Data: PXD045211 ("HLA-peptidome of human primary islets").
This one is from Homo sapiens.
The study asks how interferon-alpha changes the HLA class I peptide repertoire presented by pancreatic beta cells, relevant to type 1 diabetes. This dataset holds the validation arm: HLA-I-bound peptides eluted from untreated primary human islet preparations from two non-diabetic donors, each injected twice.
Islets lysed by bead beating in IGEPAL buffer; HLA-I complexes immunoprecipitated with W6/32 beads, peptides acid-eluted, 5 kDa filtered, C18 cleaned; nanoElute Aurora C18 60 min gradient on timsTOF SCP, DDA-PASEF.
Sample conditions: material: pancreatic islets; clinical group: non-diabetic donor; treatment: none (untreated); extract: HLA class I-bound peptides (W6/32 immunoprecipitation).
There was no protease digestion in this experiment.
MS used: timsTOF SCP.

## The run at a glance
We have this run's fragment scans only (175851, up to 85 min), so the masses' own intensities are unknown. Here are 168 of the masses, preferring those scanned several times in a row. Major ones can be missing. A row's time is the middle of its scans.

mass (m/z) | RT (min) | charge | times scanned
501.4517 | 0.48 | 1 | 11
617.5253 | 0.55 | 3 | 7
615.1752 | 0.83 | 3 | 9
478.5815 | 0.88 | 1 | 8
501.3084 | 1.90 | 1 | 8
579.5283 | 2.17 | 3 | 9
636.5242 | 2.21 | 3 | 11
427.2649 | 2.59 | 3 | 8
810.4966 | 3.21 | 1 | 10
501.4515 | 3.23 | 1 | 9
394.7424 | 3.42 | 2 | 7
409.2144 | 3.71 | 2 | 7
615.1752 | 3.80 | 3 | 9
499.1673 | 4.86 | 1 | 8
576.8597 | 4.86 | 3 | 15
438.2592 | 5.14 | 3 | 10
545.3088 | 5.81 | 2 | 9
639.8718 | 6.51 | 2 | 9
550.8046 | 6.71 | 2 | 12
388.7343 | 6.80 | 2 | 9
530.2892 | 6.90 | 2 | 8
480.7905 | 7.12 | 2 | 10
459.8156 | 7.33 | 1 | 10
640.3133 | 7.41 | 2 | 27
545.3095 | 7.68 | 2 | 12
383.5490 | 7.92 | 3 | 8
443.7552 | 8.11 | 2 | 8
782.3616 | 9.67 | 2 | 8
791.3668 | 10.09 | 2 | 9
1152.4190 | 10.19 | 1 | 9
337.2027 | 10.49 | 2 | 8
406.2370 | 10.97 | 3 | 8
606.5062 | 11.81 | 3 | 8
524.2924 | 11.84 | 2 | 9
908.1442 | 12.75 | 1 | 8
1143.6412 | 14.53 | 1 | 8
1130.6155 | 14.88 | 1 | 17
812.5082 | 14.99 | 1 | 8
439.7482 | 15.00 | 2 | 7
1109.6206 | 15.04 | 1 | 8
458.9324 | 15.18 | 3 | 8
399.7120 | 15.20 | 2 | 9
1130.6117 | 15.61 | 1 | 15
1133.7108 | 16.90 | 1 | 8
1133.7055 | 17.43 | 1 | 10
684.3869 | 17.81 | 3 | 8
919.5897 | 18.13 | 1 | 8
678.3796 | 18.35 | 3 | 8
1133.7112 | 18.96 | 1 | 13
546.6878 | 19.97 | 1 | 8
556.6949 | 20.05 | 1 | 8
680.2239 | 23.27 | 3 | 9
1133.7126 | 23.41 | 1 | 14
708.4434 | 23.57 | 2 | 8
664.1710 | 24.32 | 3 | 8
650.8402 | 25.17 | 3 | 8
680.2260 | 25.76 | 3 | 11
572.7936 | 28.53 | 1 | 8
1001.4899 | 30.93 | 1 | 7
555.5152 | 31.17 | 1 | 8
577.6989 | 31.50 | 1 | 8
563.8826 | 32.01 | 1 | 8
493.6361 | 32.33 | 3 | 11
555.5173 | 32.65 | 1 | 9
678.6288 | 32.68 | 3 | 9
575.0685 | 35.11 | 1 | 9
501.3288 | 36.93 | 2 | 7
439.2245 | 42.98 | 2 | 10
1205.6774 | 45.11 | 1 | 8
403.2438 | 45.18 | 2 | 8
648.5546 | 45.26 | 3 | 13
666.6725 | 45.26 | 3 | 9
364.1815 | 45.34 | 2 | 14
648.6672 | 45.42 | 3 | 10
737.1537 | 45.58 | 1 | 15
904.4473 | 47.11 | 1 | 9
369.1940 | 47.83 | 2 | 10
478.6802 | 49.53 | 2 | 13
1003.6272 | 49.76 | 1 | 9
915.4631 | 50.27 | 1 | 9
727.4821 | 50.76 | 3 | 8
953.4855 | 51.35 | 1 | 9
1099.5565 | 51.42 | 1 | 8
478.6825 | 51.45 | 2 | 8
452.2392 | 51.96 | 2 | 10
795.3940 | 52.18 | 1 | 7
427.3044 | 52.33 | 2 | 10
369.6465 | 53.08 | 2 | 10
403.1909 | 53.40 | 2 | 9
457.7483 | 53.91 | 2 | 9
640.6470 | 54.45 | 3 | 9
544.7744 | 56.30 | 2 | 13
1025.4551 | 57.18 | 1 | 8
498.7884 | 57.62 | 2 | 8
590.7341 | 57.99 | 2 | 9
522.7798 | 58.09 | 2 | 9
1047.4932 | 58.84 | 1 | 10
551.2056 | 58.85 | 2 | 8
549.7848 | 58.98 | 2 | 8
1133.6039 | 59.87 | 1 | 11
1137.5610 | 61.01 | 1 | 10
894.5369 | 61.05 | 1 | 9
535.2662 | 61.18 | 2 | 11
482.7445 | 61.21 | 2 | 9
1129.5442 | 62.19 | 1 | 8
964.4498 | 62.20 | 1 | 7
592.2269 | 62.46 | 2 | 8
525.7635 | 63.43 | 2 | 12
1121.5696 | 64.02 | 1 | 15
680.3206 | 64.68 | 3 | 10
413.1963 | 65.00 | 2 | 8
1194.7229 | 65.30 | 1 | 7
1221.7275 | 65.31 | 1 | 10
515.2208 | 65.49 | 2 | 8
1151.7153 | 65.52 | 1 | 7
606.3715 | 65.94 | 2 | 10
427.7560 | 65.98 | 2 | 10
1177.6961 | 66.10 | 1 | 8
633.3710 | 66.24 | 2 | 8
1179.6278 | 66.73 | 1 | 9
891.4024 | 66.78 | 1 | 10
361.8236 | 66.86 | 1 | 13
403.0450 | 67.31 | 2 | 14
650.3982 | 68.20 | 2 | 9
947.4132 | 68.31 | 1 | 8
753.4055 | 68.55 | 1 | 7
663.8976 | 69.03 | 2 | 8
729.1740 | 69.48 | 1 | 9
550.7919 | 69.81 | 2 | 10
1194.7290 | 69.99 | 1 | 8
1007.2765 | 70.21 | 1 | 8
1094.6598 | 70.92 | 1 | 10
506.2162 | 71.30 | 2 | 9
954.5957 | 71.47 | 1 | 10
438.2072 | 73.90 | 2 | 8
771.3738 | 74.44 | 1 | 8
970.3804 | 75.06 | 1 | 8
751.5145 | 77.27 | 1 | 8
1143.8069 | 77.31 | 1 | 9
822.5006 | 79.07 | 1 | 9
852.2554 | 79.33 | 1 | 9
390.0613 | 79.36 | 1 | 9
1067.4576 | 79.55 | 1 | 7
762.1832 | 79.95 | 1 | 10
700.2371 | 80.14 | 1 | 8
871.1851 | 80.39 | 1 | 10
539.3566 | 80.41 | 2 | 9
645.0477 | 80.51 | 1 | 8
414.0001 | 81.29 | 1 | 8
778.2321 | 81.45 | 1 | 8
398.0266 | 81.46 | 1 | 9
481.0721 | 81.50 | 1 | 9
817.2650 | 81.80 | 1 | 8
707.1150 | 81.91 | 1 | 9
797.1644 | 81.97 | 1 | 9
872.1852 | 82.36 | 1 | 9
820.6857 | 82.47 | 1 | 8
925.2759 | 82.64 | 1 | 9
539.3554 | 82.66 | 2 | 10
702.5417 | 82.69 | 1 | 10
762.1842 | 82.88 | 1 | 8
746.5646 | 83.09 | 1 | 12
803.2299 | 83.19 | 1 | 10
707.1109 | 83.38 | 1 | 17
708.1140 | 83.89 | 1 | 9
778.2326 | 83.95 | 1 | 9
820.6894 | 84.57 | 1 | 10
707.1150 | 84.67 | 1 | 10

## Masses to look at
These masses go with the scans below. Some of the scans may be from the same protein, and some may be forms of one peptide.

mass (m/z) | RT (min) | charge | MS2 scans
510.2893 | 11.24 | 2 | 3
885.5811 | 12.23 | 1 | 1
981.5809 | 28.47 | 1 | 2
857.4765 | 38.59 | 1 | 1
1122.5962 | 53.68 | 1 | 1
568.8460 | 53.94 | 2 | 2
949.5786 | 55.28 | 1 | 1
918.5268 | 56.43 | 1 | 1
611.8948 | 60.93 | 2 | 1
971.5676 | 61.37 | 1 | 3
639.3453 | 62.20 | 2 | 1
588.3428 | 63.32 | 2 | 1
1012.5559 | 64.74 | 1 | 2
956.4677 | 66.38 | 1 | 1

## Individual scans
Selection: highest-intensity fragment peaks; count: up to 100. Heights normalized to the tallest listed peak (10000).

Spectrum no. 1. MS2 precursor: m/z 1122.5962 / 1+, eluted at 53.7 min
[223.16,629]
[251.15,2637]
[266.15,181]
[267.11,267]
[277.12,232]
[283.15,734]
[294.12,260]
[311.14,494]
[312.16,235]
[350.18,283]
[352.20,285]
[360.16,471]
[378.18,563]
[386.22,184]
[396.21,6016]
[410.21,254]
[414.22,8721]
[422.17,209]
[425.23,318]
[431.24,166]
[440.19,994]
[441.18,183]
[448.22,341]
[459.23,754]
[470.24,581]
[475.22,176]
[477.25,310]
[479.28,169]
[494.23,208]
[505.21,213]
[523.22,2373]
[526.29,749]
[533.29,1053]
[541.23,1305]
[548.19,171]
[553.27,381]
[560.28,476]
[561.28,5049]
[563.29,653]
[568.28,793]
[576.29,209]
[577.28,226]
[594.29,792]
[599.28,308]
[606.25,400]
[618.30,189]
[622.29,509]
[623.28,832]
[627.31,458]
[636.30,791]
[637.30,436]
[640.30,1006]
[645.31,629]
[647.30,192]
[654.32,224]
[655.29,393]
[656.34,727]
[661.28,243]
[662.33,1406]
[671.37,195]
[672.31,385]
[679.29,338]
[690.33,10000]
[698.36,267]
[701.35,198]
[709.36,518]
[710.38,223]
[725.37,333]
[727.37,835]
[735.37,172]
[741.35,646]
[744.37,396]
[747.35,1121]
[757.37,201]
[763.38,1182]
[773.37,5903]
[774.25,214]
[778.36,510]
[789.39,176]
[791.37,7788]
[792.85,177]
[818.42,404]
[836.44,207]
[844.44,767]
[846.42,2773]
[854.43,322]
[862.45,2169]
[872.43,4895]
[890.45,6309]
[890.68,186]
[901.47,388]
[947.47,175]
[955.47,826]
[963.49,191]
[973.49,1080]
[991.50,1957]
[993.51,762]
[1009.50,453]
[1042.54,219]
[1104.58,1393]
Proposed sequence: HLYFETVTI, 99%
From: BOS complex subunit NOMO1 (NOMO1, Q15155) (or a close relative)
Annotation: a2+ at 223.16; b2+ at 251.15; internal FE at 277.12; internal YF-CO at 283.15; internal YF at 311.14; a3+ at 386.22; b3+ at 414.22; internal YFE-H2O at 422.17; internal YFE at 440.19; internal YFE M+1 at 441.18; a4+ at 533.29; internal YFET at 541.23; internal LYFE at 553.27; b4+ at 561.28; a5+ at 662.33; b5-H2O+ at 672.31; b5+ at 690.33; y6+ at 709.36; a6+ at 763.38; b6-H2O+ at 773.37; b6+ at 791.37; y7-H2O+ at 854.43; a7+ at 862.45; y7+ at 872.43; b7+ at 890.45; a8+ at 963.49; b8-H2O+ at 973.49; b8+ at 991.50; p-H2O+ at 1104.58

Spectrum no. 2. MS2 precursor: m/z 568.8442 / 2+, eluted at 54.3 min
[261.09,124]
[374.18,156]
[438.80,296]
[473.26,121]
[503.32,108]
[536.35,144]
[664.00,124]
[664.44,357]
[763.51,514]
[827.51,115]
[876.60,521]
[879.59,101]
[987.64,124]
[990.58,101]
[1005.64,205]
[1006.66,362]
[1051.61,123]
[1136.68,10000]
Proposed sequence: MELVKIIYK, 99%
From: Endoribonuclease LACTB2 (LACTB2, Q53H82)
Annotation: b2+ at 261.09; b3+ at 374.18; y7++ at 438.80; b4+ at 473.26; y8++ at 503.32; y4+ at 536.35; y5+ at 664.44; y6+ at 763.51; b7+ at 827.51; y7+ at 876.60; y8-H2O+ at 987.64; b8+ at 990.58; y8+ at 1005.64; p+ at 1136.68

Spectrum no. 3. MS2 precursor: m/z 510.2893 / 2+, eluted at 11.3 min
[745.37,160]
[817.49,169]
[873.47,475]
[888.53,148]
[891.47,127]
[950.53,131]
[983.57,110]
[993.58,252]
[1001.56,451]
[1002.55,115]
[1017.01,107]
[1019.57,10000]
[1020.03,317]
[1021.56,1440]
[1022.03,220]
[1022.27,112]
Proposed sequence: MAADRSLKK, 90%
From: Testis-specific Y-encoded-like protein 1 (TSPYL1, Q9H0U9)
Annotation: b7+ at 745.37; y7+ at 817.49; b8+ at 873.47; y8+ at 888.53; p+ at 1019.57

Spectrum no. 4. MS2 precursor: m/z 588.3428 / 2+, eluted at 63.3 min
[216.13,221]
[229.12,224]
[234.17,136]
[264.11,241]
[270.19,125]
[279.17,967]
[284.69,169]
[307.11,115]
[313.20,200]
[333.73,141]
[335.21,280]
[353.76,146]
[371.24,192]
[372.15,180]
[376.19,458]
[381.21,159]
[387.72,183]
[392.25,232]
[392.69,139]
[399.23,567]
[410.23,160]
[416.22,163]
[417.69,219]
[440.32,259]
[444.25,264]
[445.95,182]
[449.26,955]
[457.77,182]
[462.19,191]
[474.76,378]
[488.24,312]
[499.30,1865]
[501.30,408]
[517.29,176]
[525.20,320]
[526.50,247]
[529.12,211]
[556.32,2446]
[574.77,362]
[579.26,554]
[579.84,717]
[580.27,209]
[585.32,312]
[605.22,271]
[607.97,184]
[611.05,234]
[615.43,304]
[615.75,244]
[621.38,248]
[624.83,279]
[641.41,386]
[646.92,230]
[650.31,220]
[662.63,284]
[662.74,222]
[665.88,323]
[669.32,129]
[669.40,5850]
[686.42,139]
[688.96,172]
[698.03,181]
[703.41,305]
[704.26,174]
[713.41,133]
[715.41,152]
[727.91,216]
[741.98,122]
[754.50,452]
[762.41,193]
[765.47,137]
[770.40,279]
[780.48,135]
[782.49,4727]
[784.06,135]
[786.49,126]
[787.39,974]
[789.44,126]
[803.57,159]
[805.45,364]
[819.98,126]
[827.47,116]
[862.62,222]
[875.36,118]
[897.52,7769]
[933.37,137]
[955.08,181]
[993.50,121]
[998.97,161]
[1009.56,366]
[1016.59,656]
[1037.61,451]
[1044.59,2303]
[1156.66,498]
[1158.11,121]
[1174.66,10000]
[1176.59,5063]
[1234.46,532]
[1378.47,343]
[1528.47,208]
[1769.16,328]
Proposed sequence: RTIQGLIDFI, 99%
From: Ubiquitin-like protein ATG12 (ATG12, O94817)
Annotation: internal ID at 229.12; y2+ at 279.17; b6++ at 335.21; b3+ at 371.24; y3-H2O+ at 376.19; internal GLID at 399.23; b8++ at 449.26; b4+ at 499.30; b5+ at 556.32; p-NH3++ at 579.84; a6+ at 641.41; b6+ at 669.40; a7+ at 754.50; b7-NH3+ at 765.47; b7+ at 782.49; y7+ at 805.45; b8+ at 897.52; a9+ at 1016.59; b9+ at 1044.59

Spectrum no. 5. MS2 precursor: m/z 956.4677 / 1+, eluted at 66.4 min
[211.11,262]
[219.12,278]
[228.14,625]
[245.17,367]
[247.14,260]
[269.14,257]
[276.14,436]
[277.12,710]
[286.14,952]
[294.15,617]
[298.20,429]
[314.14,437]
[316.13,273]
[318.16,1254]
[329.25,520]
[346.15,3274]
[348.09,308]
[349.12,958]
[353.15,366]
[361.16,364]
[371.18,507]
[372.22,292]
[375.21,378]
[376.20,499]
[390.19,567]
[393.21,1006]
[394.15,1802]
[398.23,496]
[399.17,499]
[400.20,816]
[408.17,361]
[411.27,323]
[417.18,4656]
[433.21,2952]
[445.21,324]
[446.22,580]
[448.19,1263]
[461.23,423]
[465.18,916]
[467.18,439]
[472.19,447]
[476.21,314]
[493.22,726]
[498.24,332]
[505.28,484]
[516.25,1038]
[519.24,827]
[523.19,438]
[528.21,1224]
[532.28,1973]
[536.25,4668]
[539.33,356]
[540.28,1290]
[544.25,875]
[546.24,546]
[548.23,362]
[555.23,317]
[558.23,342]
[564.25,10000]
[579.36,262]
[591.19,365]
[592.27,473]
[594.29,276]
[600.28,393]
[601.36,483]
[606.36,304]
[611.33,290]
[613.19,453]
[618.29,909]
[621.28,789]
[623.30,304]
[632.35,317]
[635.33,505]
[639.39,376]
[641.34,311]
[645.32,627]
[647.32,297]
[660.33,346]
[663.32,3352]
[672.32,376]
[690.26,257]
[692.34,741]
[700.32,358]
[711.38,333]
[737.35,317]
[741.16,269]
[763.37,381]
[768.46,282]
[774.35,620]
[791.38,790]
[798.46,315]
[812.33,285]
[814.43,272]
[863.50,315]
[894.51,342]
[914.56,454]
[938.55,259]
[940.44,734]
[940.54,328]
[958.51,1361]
Proposed sequence: MDVAFVQF, 95%
From: BOS complex subunit NOMO1 (NOMO1, Q15155) (or a close relative)
Annotation: y2-H2O+ at 276.14; internal DVA at 286.14; y2+ at 294.15; a3+ at 318.16; b3+ at 346.15; y3+ at 393.21; b4-H2O+ at 399.17; b4+ at 417.18; internal DVAF at 433.21; a5+ at 536.25; y4+ at 540.28; b5-H2O+ at 546.24; b5+ at 564.25; y5-NH3+ at 594.29; y5+ at 611.33; a6+ at 635.33; b6-H2O+ at 645.32; b6+ at 663.32; a7+ at 763.37; b7-NH3+ at 774.35; b7+ at 791.38

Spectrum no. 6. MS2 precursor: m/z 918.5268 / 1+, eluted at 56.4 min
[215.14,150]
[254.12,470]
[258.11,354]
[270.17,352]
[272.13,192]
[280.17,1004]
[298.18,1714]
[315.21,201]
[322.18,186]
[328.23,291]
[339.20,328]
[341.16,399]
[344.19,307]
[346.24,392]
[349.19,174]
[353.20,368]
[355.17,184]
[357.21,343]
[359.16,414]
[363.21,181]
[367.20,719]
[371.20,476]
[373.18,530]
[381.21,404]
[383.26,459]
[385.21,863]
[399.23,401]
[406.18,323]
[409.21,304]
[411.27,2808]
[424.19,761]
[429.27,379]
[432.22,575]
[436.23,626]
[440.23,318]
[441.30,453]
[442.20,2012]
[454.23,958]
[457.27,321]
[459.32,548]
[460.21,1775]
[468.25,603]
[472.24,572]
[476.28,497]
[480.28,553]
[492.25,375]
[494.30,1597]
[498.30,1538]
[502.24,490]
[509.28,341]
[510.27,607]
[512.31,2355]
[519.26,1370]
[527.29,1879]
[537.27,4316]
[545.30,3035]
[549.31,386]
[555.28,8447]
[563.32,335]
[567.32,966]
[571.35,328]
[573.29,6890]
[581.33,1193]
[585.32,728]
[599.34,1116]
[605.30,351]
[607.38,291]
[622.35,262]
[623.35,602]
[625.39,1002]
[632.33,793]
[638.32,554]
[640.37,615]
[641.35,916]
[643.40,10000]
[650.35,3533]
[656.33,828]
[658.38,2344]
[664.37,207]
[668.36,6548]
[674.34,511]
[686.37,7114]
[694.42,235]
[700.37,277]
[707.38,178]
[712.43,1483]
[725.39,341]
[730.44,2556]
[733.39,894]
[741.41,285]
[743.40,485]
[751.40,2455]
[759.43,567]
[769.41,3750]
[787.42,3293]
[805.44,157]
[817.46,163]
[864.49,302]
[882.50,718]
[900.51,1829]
Proposed sequence: TSSPSILTL, 99%
From: BOS complex subunit NOMO1 (NOMO1, Q15155) (or a close relative)
Annotation: y2-H2O+ at 215.14; internal SSP-H2O at 254.12; internal SSP at 272.13; internal PSI-H2O at 280.17; internal PSI at 298.18; y3-H2O+ at 328.23; y3+ at 346.24; internal SSPS at 359.16; b4+ at 373.18; internal SPSI at 385.21; internal PSIL at 411.27; b5-H2O+ at 442.20; y4+ at 459.32; b5+ at 460.21; internal PSILT at 512.31; a6+ at 545.30; b6-H2O+ at 555.28; b6+ at 573.29; y6-H2O+ at 625.39; y6+ at 643.40; a7+ at 658.38; b7-H2O+ at 668.36; b7+ at 686.37; y7-H2O+ at 712.43; y7+ at 730.44; a8+ at 759.43; b8-H2O+ at 769.41; b8+ at 787.42; y8+ at 817.46; p-H2O+ at 900.51

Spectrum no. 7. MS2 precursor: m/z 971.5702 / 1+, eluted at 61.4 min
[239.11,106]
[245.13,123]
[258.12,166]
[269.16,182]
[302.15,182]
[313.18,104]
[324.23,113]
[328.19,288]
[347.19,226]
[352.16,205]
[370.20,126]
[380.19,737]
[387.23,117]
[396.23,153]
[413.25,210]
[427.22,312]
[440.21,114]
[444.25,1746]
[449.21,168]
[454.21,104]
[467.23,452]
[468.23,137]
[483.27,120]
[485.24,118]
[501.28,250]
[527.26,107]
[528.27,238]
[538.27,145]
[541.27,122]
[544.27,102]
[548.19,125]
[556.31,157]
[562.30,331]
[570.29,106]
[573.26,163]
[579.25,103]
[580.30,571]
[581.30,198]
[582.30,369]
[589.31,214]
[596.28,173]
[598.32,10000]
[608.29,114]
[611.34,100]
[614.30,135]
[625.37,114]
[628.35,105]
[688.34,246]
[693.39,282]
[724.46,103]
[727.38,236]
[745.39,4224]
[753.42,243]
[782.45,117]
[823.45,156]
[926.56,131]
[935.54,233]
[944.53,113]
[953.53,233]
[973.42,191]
Proposed sequence: LIFPGPQSI, 99%
From: tRNA-uridine aminocarboxypropyltransferase 1 (DTWD1, Q8N5C7)
Annotation: internal FP at 245.13; internal FPG at 302.15; y3+ at 347.19; internal PGPQ at 380.19; y4-NH3+ at 427.22; y4+ at 444.25; internal PGPQS at 467.23; internal PGPQS M+1 at 468.23; y5-H2O+ at 483.27; y5+ at 501.28; y6-H2O+ at 580.30; y6-NH3+ at 581.30; y6+ at 598.32; b6+ at 625.37; y7-H2O+ at 727.38; y7+ at 745.39; b7+ at 753.42; b8-NH3+ at 823.45; p-H2O+ at 953.53

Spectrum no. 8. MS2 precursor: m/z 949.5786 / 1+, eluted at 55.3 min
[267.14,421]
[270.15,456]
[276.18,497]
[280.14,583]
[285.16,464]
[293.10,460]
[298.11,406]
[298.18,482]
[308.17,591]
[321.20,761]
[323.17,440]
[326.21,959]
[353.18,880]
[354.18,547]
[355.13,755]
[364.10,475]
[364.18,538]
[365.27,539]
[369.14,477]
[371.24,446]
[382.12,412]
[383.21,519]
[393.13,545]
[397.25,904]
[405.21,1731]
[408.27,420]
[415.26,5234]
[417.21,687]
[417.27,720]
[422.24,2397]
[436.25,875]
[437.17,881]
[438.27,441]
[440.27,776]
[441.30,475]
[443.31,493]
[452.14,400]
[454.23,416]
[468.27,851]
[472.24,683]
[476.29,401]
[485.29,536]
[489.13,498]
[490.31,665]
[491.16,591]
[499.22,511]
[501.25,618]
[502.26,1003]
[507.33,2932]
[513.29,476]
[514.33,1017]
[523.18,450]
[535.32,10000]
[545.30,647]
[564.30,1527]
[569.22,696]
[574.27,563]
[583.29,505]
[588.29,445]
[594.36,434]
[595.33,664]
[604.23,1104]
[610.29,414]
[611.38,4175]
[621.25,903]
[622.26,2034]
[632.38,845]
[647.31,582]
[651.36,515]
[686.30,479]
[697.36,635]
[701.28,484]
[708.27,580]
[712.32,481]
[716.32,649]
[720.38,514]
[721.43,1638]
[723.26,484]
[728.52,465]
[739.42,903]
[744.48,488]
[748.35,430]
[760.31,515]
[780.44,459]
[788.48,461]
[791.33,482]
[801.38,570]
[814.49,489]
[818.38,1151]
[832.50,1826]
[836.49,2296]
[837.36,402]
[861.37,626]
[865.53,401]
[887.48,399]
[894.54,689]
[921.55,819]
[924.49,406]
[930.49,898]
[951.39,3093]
Proposed sequence: LPQPVPLSV, 99%
From: Ubiquitin carboxyl-terminal hydrolase 37 (USP37, Q86T82)
Annotation: internal PLS at 298.18; internal PQP at 323.17; y4-H2O+ at 397.25; a4+ at 408.27; y4+ at 415.26; internal PQPV at 422.24; b4+ at 436.25; a5+ at 507.33; y5+ at 514.33; b5+ at 535.32; y6+ at 611.38; b6+ at 632.38; y7-H2O+ at 721.43; y7+ at 739.42; b8-H2O+ at 814.49; b8+ at 832.50; y8+ at 836.49

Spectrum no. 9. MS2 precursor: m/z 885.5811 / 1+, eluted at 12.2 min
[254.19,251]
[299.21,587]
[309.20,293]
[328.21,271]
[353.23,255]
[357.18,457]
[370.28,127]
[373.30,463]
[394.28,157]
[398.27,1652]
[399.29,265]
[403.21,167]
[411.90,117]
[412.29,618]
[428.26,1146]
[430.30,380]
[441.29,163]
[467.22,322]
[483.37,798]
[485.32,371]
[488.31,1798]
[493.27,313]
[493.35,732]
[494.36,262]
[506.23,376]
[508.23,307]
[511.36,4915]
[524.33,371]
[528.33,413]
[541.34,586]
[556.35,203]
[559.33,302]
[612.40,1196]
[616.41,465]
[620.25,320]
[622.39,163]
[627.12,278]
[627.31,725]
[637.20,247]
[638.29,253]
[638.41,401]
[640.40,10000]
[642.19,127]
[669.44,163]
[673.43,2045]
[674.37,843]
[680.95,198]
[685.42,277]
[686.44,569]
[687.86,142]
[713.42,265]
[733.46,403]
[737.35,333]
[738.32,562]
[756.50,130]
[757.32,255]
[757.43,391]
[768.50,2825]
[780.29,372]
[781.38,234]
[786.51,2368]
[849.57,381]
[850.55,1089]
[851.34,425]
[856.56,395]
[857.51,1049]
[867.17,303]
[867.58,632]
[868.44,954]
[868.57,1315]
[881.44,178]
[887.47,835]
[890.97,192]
Proposed sequence: VLGKIEKV, 99%
From: Lipopolysaccharide-responsive and beige-like anchor protein (LRBA, P50851)
Annotation: internal LGK at 299.21; a4+ at 370.28; b4+ at 398.27; internal LGKI at 412.29; internal GKIE at 428.26; a5+ at 483.37; y4+ at 488.31; b5-H2O+ at 493.35; b5-H2O+ M+1 at 494.36; b5+ at 511.36; y5+ at 616.41; b6-H2O+ at 622.39; b6+ at 640.40; y6+ at 673.43; b7+ at 768.50; y7+ at 786.51; p-H2O+ at 867.58

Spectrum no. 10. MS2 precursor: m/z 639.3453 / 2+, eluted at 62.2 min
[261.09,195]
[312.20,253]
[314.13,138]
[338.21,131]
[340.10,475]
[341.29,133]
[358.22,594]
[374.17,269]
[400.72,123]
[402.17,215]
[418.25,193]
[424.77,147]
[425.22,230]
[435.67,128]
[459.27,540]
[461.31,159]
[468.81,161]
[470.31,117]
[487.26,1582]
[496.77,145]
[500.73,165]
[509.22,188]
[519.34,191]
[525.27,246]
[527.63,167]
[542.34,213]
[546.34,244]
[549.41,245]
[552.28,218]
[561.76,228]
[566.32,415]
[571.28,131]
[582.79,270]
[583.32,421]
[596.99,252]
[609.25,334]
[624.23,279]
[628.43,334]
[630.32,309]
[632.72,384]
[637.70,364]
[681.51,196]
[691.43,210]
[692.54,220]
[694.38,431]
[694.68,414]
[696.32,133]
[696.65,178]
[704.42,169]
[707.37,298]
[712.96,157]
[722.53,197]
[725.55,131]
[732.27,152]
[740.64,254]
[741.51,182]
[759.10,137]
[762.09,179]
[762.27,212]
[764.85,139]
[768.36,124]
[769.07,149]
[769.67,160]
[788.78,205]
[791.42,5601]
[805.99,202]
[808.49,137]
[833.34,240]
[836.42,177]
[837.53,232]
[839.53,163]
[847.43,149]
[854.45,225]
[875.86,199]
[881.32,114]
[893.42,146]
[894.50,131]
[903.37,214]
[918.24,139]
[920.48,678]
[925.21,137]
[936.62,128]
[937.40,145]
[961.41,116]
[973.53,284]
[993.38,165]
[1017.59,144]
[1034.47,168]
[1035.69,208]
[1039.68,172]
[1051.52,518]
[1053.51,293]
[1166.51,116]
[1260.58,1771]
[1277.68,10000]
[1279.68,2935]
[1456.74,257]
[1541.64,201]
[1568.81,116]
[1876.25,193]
Proposed sequence: LLMEPGAMRFL, 99%
From: Protein mono-ADP-ribosyltransferase PARP10 (PARP10, Q53GL7)
Annotation: b3+ at 358.22; internal LME at 374.17; y3-NH3+ at 418.25; a4+ at 459.27; b4+ at 487.26; y4+ at 566.32; y10++ at 582.79; y6+ at 694.38; y7+ at 791.42; y8+ at 920.48; y9-NH3+ at 1034.47; y9+ at 1051.52; p+ at 1277.68

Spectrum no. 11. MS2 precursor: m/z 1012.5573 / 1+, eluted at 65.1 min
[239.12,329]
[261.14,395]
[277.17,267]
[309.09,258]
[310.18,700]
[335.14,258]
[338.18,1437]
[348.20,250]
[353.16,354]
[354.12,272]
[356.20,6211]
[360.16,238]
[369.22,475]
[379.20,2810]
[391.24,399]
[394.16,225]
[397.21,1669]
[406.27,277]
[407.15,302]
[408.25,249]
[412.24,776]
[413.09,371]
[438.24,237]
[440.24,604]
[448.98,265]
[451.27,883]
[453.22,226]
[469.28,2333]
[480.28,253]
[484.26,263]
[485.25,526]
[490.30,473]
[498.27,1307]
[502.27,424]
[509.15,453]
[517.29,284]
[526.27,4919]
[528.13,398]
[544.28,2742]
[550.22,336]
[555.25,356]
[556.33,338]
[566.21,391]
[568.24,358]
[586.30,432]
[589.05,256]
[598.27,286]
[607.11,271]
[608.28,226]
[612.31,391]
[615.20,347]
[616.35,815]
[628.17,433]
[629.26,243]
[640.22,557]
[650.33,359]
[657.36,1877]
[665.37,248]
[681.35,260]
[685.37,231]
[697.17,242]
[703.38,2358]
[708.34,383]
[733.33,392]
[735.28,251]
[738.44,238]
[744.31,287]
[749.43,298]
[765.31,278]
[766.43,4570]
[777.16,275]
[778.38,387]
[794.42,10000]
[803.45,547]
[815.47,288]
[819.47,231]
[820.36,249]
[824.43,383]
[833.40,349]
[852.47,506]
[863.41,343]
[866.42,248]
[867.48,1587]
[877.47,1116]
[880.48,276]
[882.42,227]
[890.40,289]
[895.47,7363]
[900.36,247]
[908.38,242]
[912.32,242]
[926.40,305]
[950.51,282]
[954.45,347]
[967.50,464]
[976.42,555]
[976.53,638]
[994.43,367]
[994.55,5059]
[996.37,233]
Proposed sequence: (pyro)-QVVSFLHTV, 99%
From: Transcriptional regulator ATRX (ATRX, P46100)
Annotation: internal HT at 239.12; b3+ at 310.18; y3-H2O+ at 338.18; internal SFL at 348.20; y3+ at 356.20; a4+ at 369.22; b4-H2O+ at 379.20; b4+ at 397.21; y4-H2O+ at 451.27; y4+ at 469.28; internal SFLH at 485.25; b5-H2O+ at 526.27; b5+ at 544.28; y5+ at 616.35; b6+ at 657.36; y6-H2O+ at 685.37; y6+ at 703.38; a7+ at 766.43; b7+ at 794.42; a8+ at 867.48; b8-H2O+ at 877.47; b8+ at 895.47; p-H2O+ at 994.55

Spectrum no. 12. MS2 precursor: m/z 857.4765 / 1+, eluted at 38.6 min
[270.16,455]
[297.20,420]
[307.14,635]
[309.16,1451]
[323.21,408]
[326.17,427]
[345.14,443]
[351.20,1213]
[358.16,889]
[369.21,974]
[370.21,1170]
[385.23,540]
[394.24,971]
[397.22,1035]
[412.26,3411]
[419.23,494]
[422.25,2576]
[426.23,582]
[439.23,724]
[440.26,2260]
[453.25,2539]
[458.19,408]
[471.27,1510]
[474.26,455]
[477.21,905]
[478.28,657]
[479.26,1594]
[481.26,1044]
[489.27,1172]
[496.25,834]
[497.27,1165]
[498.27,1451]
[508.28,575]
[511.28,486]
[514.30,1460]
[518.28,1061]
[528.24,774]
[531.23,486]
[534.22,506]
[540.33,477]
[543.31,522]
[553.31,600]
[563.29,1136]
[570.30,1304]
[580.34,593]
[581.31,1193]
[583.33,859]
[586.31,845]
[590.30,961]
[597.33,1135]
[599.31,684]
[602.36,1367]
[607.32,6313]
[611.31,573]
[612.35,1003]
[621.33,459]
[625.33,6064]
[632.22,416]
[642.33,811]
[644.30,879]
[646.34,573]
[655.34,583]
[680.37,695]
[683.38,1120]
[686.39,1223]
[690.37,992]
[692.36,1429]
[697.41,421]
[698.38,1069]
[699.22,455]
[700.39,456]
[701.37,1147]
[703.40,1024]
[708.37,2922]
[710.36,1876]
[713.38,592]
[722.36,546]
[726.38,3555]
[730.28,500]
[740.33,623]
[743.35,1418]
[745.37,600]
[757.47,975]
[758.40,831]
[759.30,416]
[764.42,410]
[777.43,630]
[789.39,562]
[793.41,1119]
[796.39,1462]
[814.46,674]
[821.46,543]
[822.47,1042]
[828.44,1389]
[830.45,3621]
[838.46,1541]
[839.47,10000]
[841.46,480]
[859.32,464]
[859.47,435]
Proposed sequence: GPTLAGQTL, 99%
From: Protein mono-ADP-ribosyltransferase PARP10 (PARP10, Q53GL7)
Annotation: b4-H2O+ at 351.20; b4+ at 369.21; internal LAGQ at 370.21; a5+ at 412.26; b5-H2O+ at 422.25; b5+ at 440.26; y5-H2O+ at 471.27; b6-H2O+ at 479.26; y5+ at 489.27; b6+ at 497.27; y6+ at 602.36; b7-H2O+ at 607.32; b7+ at 625.33; a8+ at 698.38; y7+ at 703.40; b8-H2O+ at 708.37; b8+ at 726.38; p-H2O+ at 839.47

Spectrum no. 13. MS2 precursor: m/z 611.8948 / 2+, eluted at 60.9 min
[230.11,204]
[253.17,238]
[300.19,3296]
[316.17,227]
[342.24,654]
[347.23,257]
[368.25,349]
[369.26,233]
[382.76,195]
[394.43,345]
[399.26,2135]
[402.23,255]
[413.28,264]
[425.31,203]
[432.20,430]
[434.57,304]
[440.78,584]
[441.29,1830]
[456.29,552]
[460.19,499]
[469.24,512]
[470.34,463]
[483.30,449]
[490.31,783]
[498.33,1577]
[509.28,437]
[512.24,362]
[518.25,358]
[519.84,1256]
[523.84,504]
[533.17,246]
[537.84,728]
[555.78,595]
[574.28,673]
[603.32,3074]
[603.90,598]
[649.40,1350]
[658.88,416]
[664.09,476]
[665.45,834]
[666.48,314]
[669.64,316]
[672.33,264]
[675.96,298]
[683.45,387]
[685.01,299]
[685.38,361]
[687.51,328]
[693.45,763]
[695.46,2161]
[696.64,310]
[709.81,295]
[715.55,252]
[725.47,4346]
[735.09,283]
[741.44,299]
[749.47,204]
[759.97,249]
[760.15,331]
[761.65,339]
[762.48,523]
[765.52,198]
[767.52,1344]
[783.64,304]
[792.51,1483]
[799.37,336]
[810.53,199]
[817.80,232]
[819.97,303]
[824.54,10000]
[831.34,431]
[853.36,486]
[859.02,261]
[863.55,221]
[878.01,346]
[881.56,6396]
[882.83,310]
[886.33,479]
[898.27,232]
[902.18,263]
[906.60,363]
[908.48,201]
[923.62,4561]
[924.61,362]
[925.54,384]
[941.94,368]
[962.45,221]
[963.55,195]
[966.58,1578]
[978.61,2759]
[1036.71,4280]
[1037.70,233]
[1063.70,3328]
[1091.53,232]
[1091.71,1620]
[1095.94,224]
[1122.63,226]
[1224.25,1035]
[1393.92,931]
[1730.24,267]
Proposed sequence: SVIVVLRNPLI, 99%
From: Small nuclear ribonucleoprotein Sm D2 (SNRPD2, P62316)
Annotation: b3+ at 300.19; y3+ at 342.24; internal VLR at 369.26; b4+ at 399.26; internal IVVL at 425.31; b8++ at 441.29; y4+ at 456.29; a5+ at 470.34; internal VLRN at 483.30; b5+ at 498.33; b10-NH3++ at 537.84; y6+ at 725.47; b7+ at 767.52; y7+ at 824.54; b8-H2O+ at 863.55; b8+ at 881.56; y8-NH3+ at 906.60; y8+ at 923.62; y8+ M+1 at 924.61; b9+ at 978.61; y9+ at 1036.71; y9+ M+1 at 1037.70; a10+ at 1063.70; b10+ at 1091.71

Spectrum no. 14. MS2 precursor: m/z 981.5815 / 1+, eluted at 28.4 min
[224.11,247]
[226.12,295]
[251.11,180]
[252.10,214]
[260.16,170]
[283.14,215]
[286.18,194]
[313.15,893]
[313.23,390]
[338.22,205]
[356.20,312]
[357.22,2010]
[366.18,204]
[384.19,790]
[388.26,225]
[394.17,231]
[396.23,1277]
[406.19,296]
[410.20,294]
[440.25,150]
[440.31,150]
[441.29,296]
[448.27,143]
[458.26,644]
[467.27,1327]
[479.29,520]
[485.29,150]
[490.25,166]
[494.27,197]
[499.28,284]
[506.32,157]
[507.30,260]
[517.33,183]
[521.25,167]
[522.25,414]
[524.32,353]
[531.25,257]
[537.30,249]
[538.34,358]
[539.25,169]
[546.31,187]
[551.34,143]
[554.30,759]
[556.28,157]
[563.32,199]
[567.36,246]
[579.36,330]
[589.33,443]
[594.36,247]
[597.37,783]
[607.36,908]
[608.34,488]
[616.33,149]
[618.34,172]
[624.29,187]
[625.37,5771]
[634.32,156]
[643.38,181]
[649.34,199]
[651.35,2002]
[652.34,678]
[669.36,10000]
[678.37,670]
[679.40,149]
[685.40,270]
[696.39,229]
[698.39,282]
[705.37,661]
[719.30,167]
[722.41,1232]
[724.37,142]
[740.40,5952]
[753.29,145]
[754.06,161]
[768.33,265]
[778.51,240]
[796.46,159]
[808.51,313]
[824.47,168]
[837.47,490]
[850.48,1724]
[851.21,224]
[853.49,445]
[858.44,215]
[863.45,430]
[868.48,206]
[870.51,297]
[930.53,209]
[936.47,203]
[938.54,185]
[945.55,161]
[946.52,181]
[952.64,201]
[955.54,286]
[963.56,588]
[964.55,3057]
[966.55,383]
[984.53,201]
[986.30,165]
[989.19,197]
Proposed sequence: KIAPNTPQL, 99%
From: BOS complex subunit NOMO1 (NOMO1, Q15155) (or a close relative)
Annotation: internal PQ at 226.12; y2+ at 260.16; internal APN at 283.14; internal PNT at 313.15; b3+ at 313.23; y3+ at 357.22; internal APNT at 384.19; internal IAPN at 396.23; internal PNTP at 410.20; y4-H2O+ at 440.25; y4+ at 458.26; b5-H2O+ at 506.32; b5-NH3+ at 507.30; b5+ at 524.32; y5-H2O+ at 554.30; a6+ at 597.37; b6-H2O+ at 607.36; b6-NH3+ at 608.34; b6+ at 625.37; y6-H2O+ at 651.35; y6-H2O+ M+1 at 652.34; y6+ at 669.36; y7+ at 740.40; b8+ at 850.48; y8+ at 853.49; p-H2O+ at 963.56; p-NH3+ at 964.55

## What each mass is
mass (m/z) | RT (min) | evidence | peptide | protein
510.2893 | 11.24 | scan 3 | MAADRSLKK | TSPYL1
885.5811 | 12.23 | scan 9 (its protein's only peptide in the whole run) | VLGKIEKV | LRBA (rests on one peptide)
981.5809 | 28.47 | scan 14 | KIAPNTPQL | NOMO1 (or a close relative)
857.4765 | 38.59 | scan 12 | GPTLAGQTL | PARP10
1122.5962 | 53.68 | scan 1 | HLYFETVTI | NOMO1 (or a close relative)
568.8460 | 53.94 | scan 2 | MELVKIIYK | LACTB2
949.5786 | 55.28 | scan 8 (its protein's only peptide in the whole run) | LPQPVPLSV | USP37 (rests on one peptide)
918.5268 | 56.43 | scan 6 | TSSPSILTL | NOMO1 (or a close relative)
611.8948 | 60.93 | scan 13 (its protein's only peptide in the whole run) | SVIVVLRNPLI | SNRPD2 (rests on one peptide)
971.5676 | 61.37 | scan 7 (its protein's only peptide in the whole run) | LIFPGPQSI | DTWD1 (rests on one peptide)
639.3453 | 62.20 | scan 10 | LLMEPGAMRFL | PARP10
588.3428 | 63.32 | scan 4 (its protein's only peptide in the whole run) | RTIQGLIDFI | ATG12 (rests on one peptide)
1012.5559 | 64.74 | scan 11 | (pyro)-QVVSFLHTV | ATRX
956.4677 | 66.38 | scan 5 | MDVAFVQF | NOMO1 (or a close relative)

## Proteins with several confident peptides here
- Scans 1, 5, 6 and 14: 4 peptides of BOS complex subunit NOMO1 (NOMO1, Q15155). These scans cover residues 383-400, 494-501 and 653-661 of its 1222 residues. Each could also come from a close relative.
- Scans 10 and 12: 2 peptides of Protein mono-ADP-ribosyltransferase PARP10 (PARP10, Q53GL7). These scans cover residues 448-458 and 805-813 of its 1025 residues.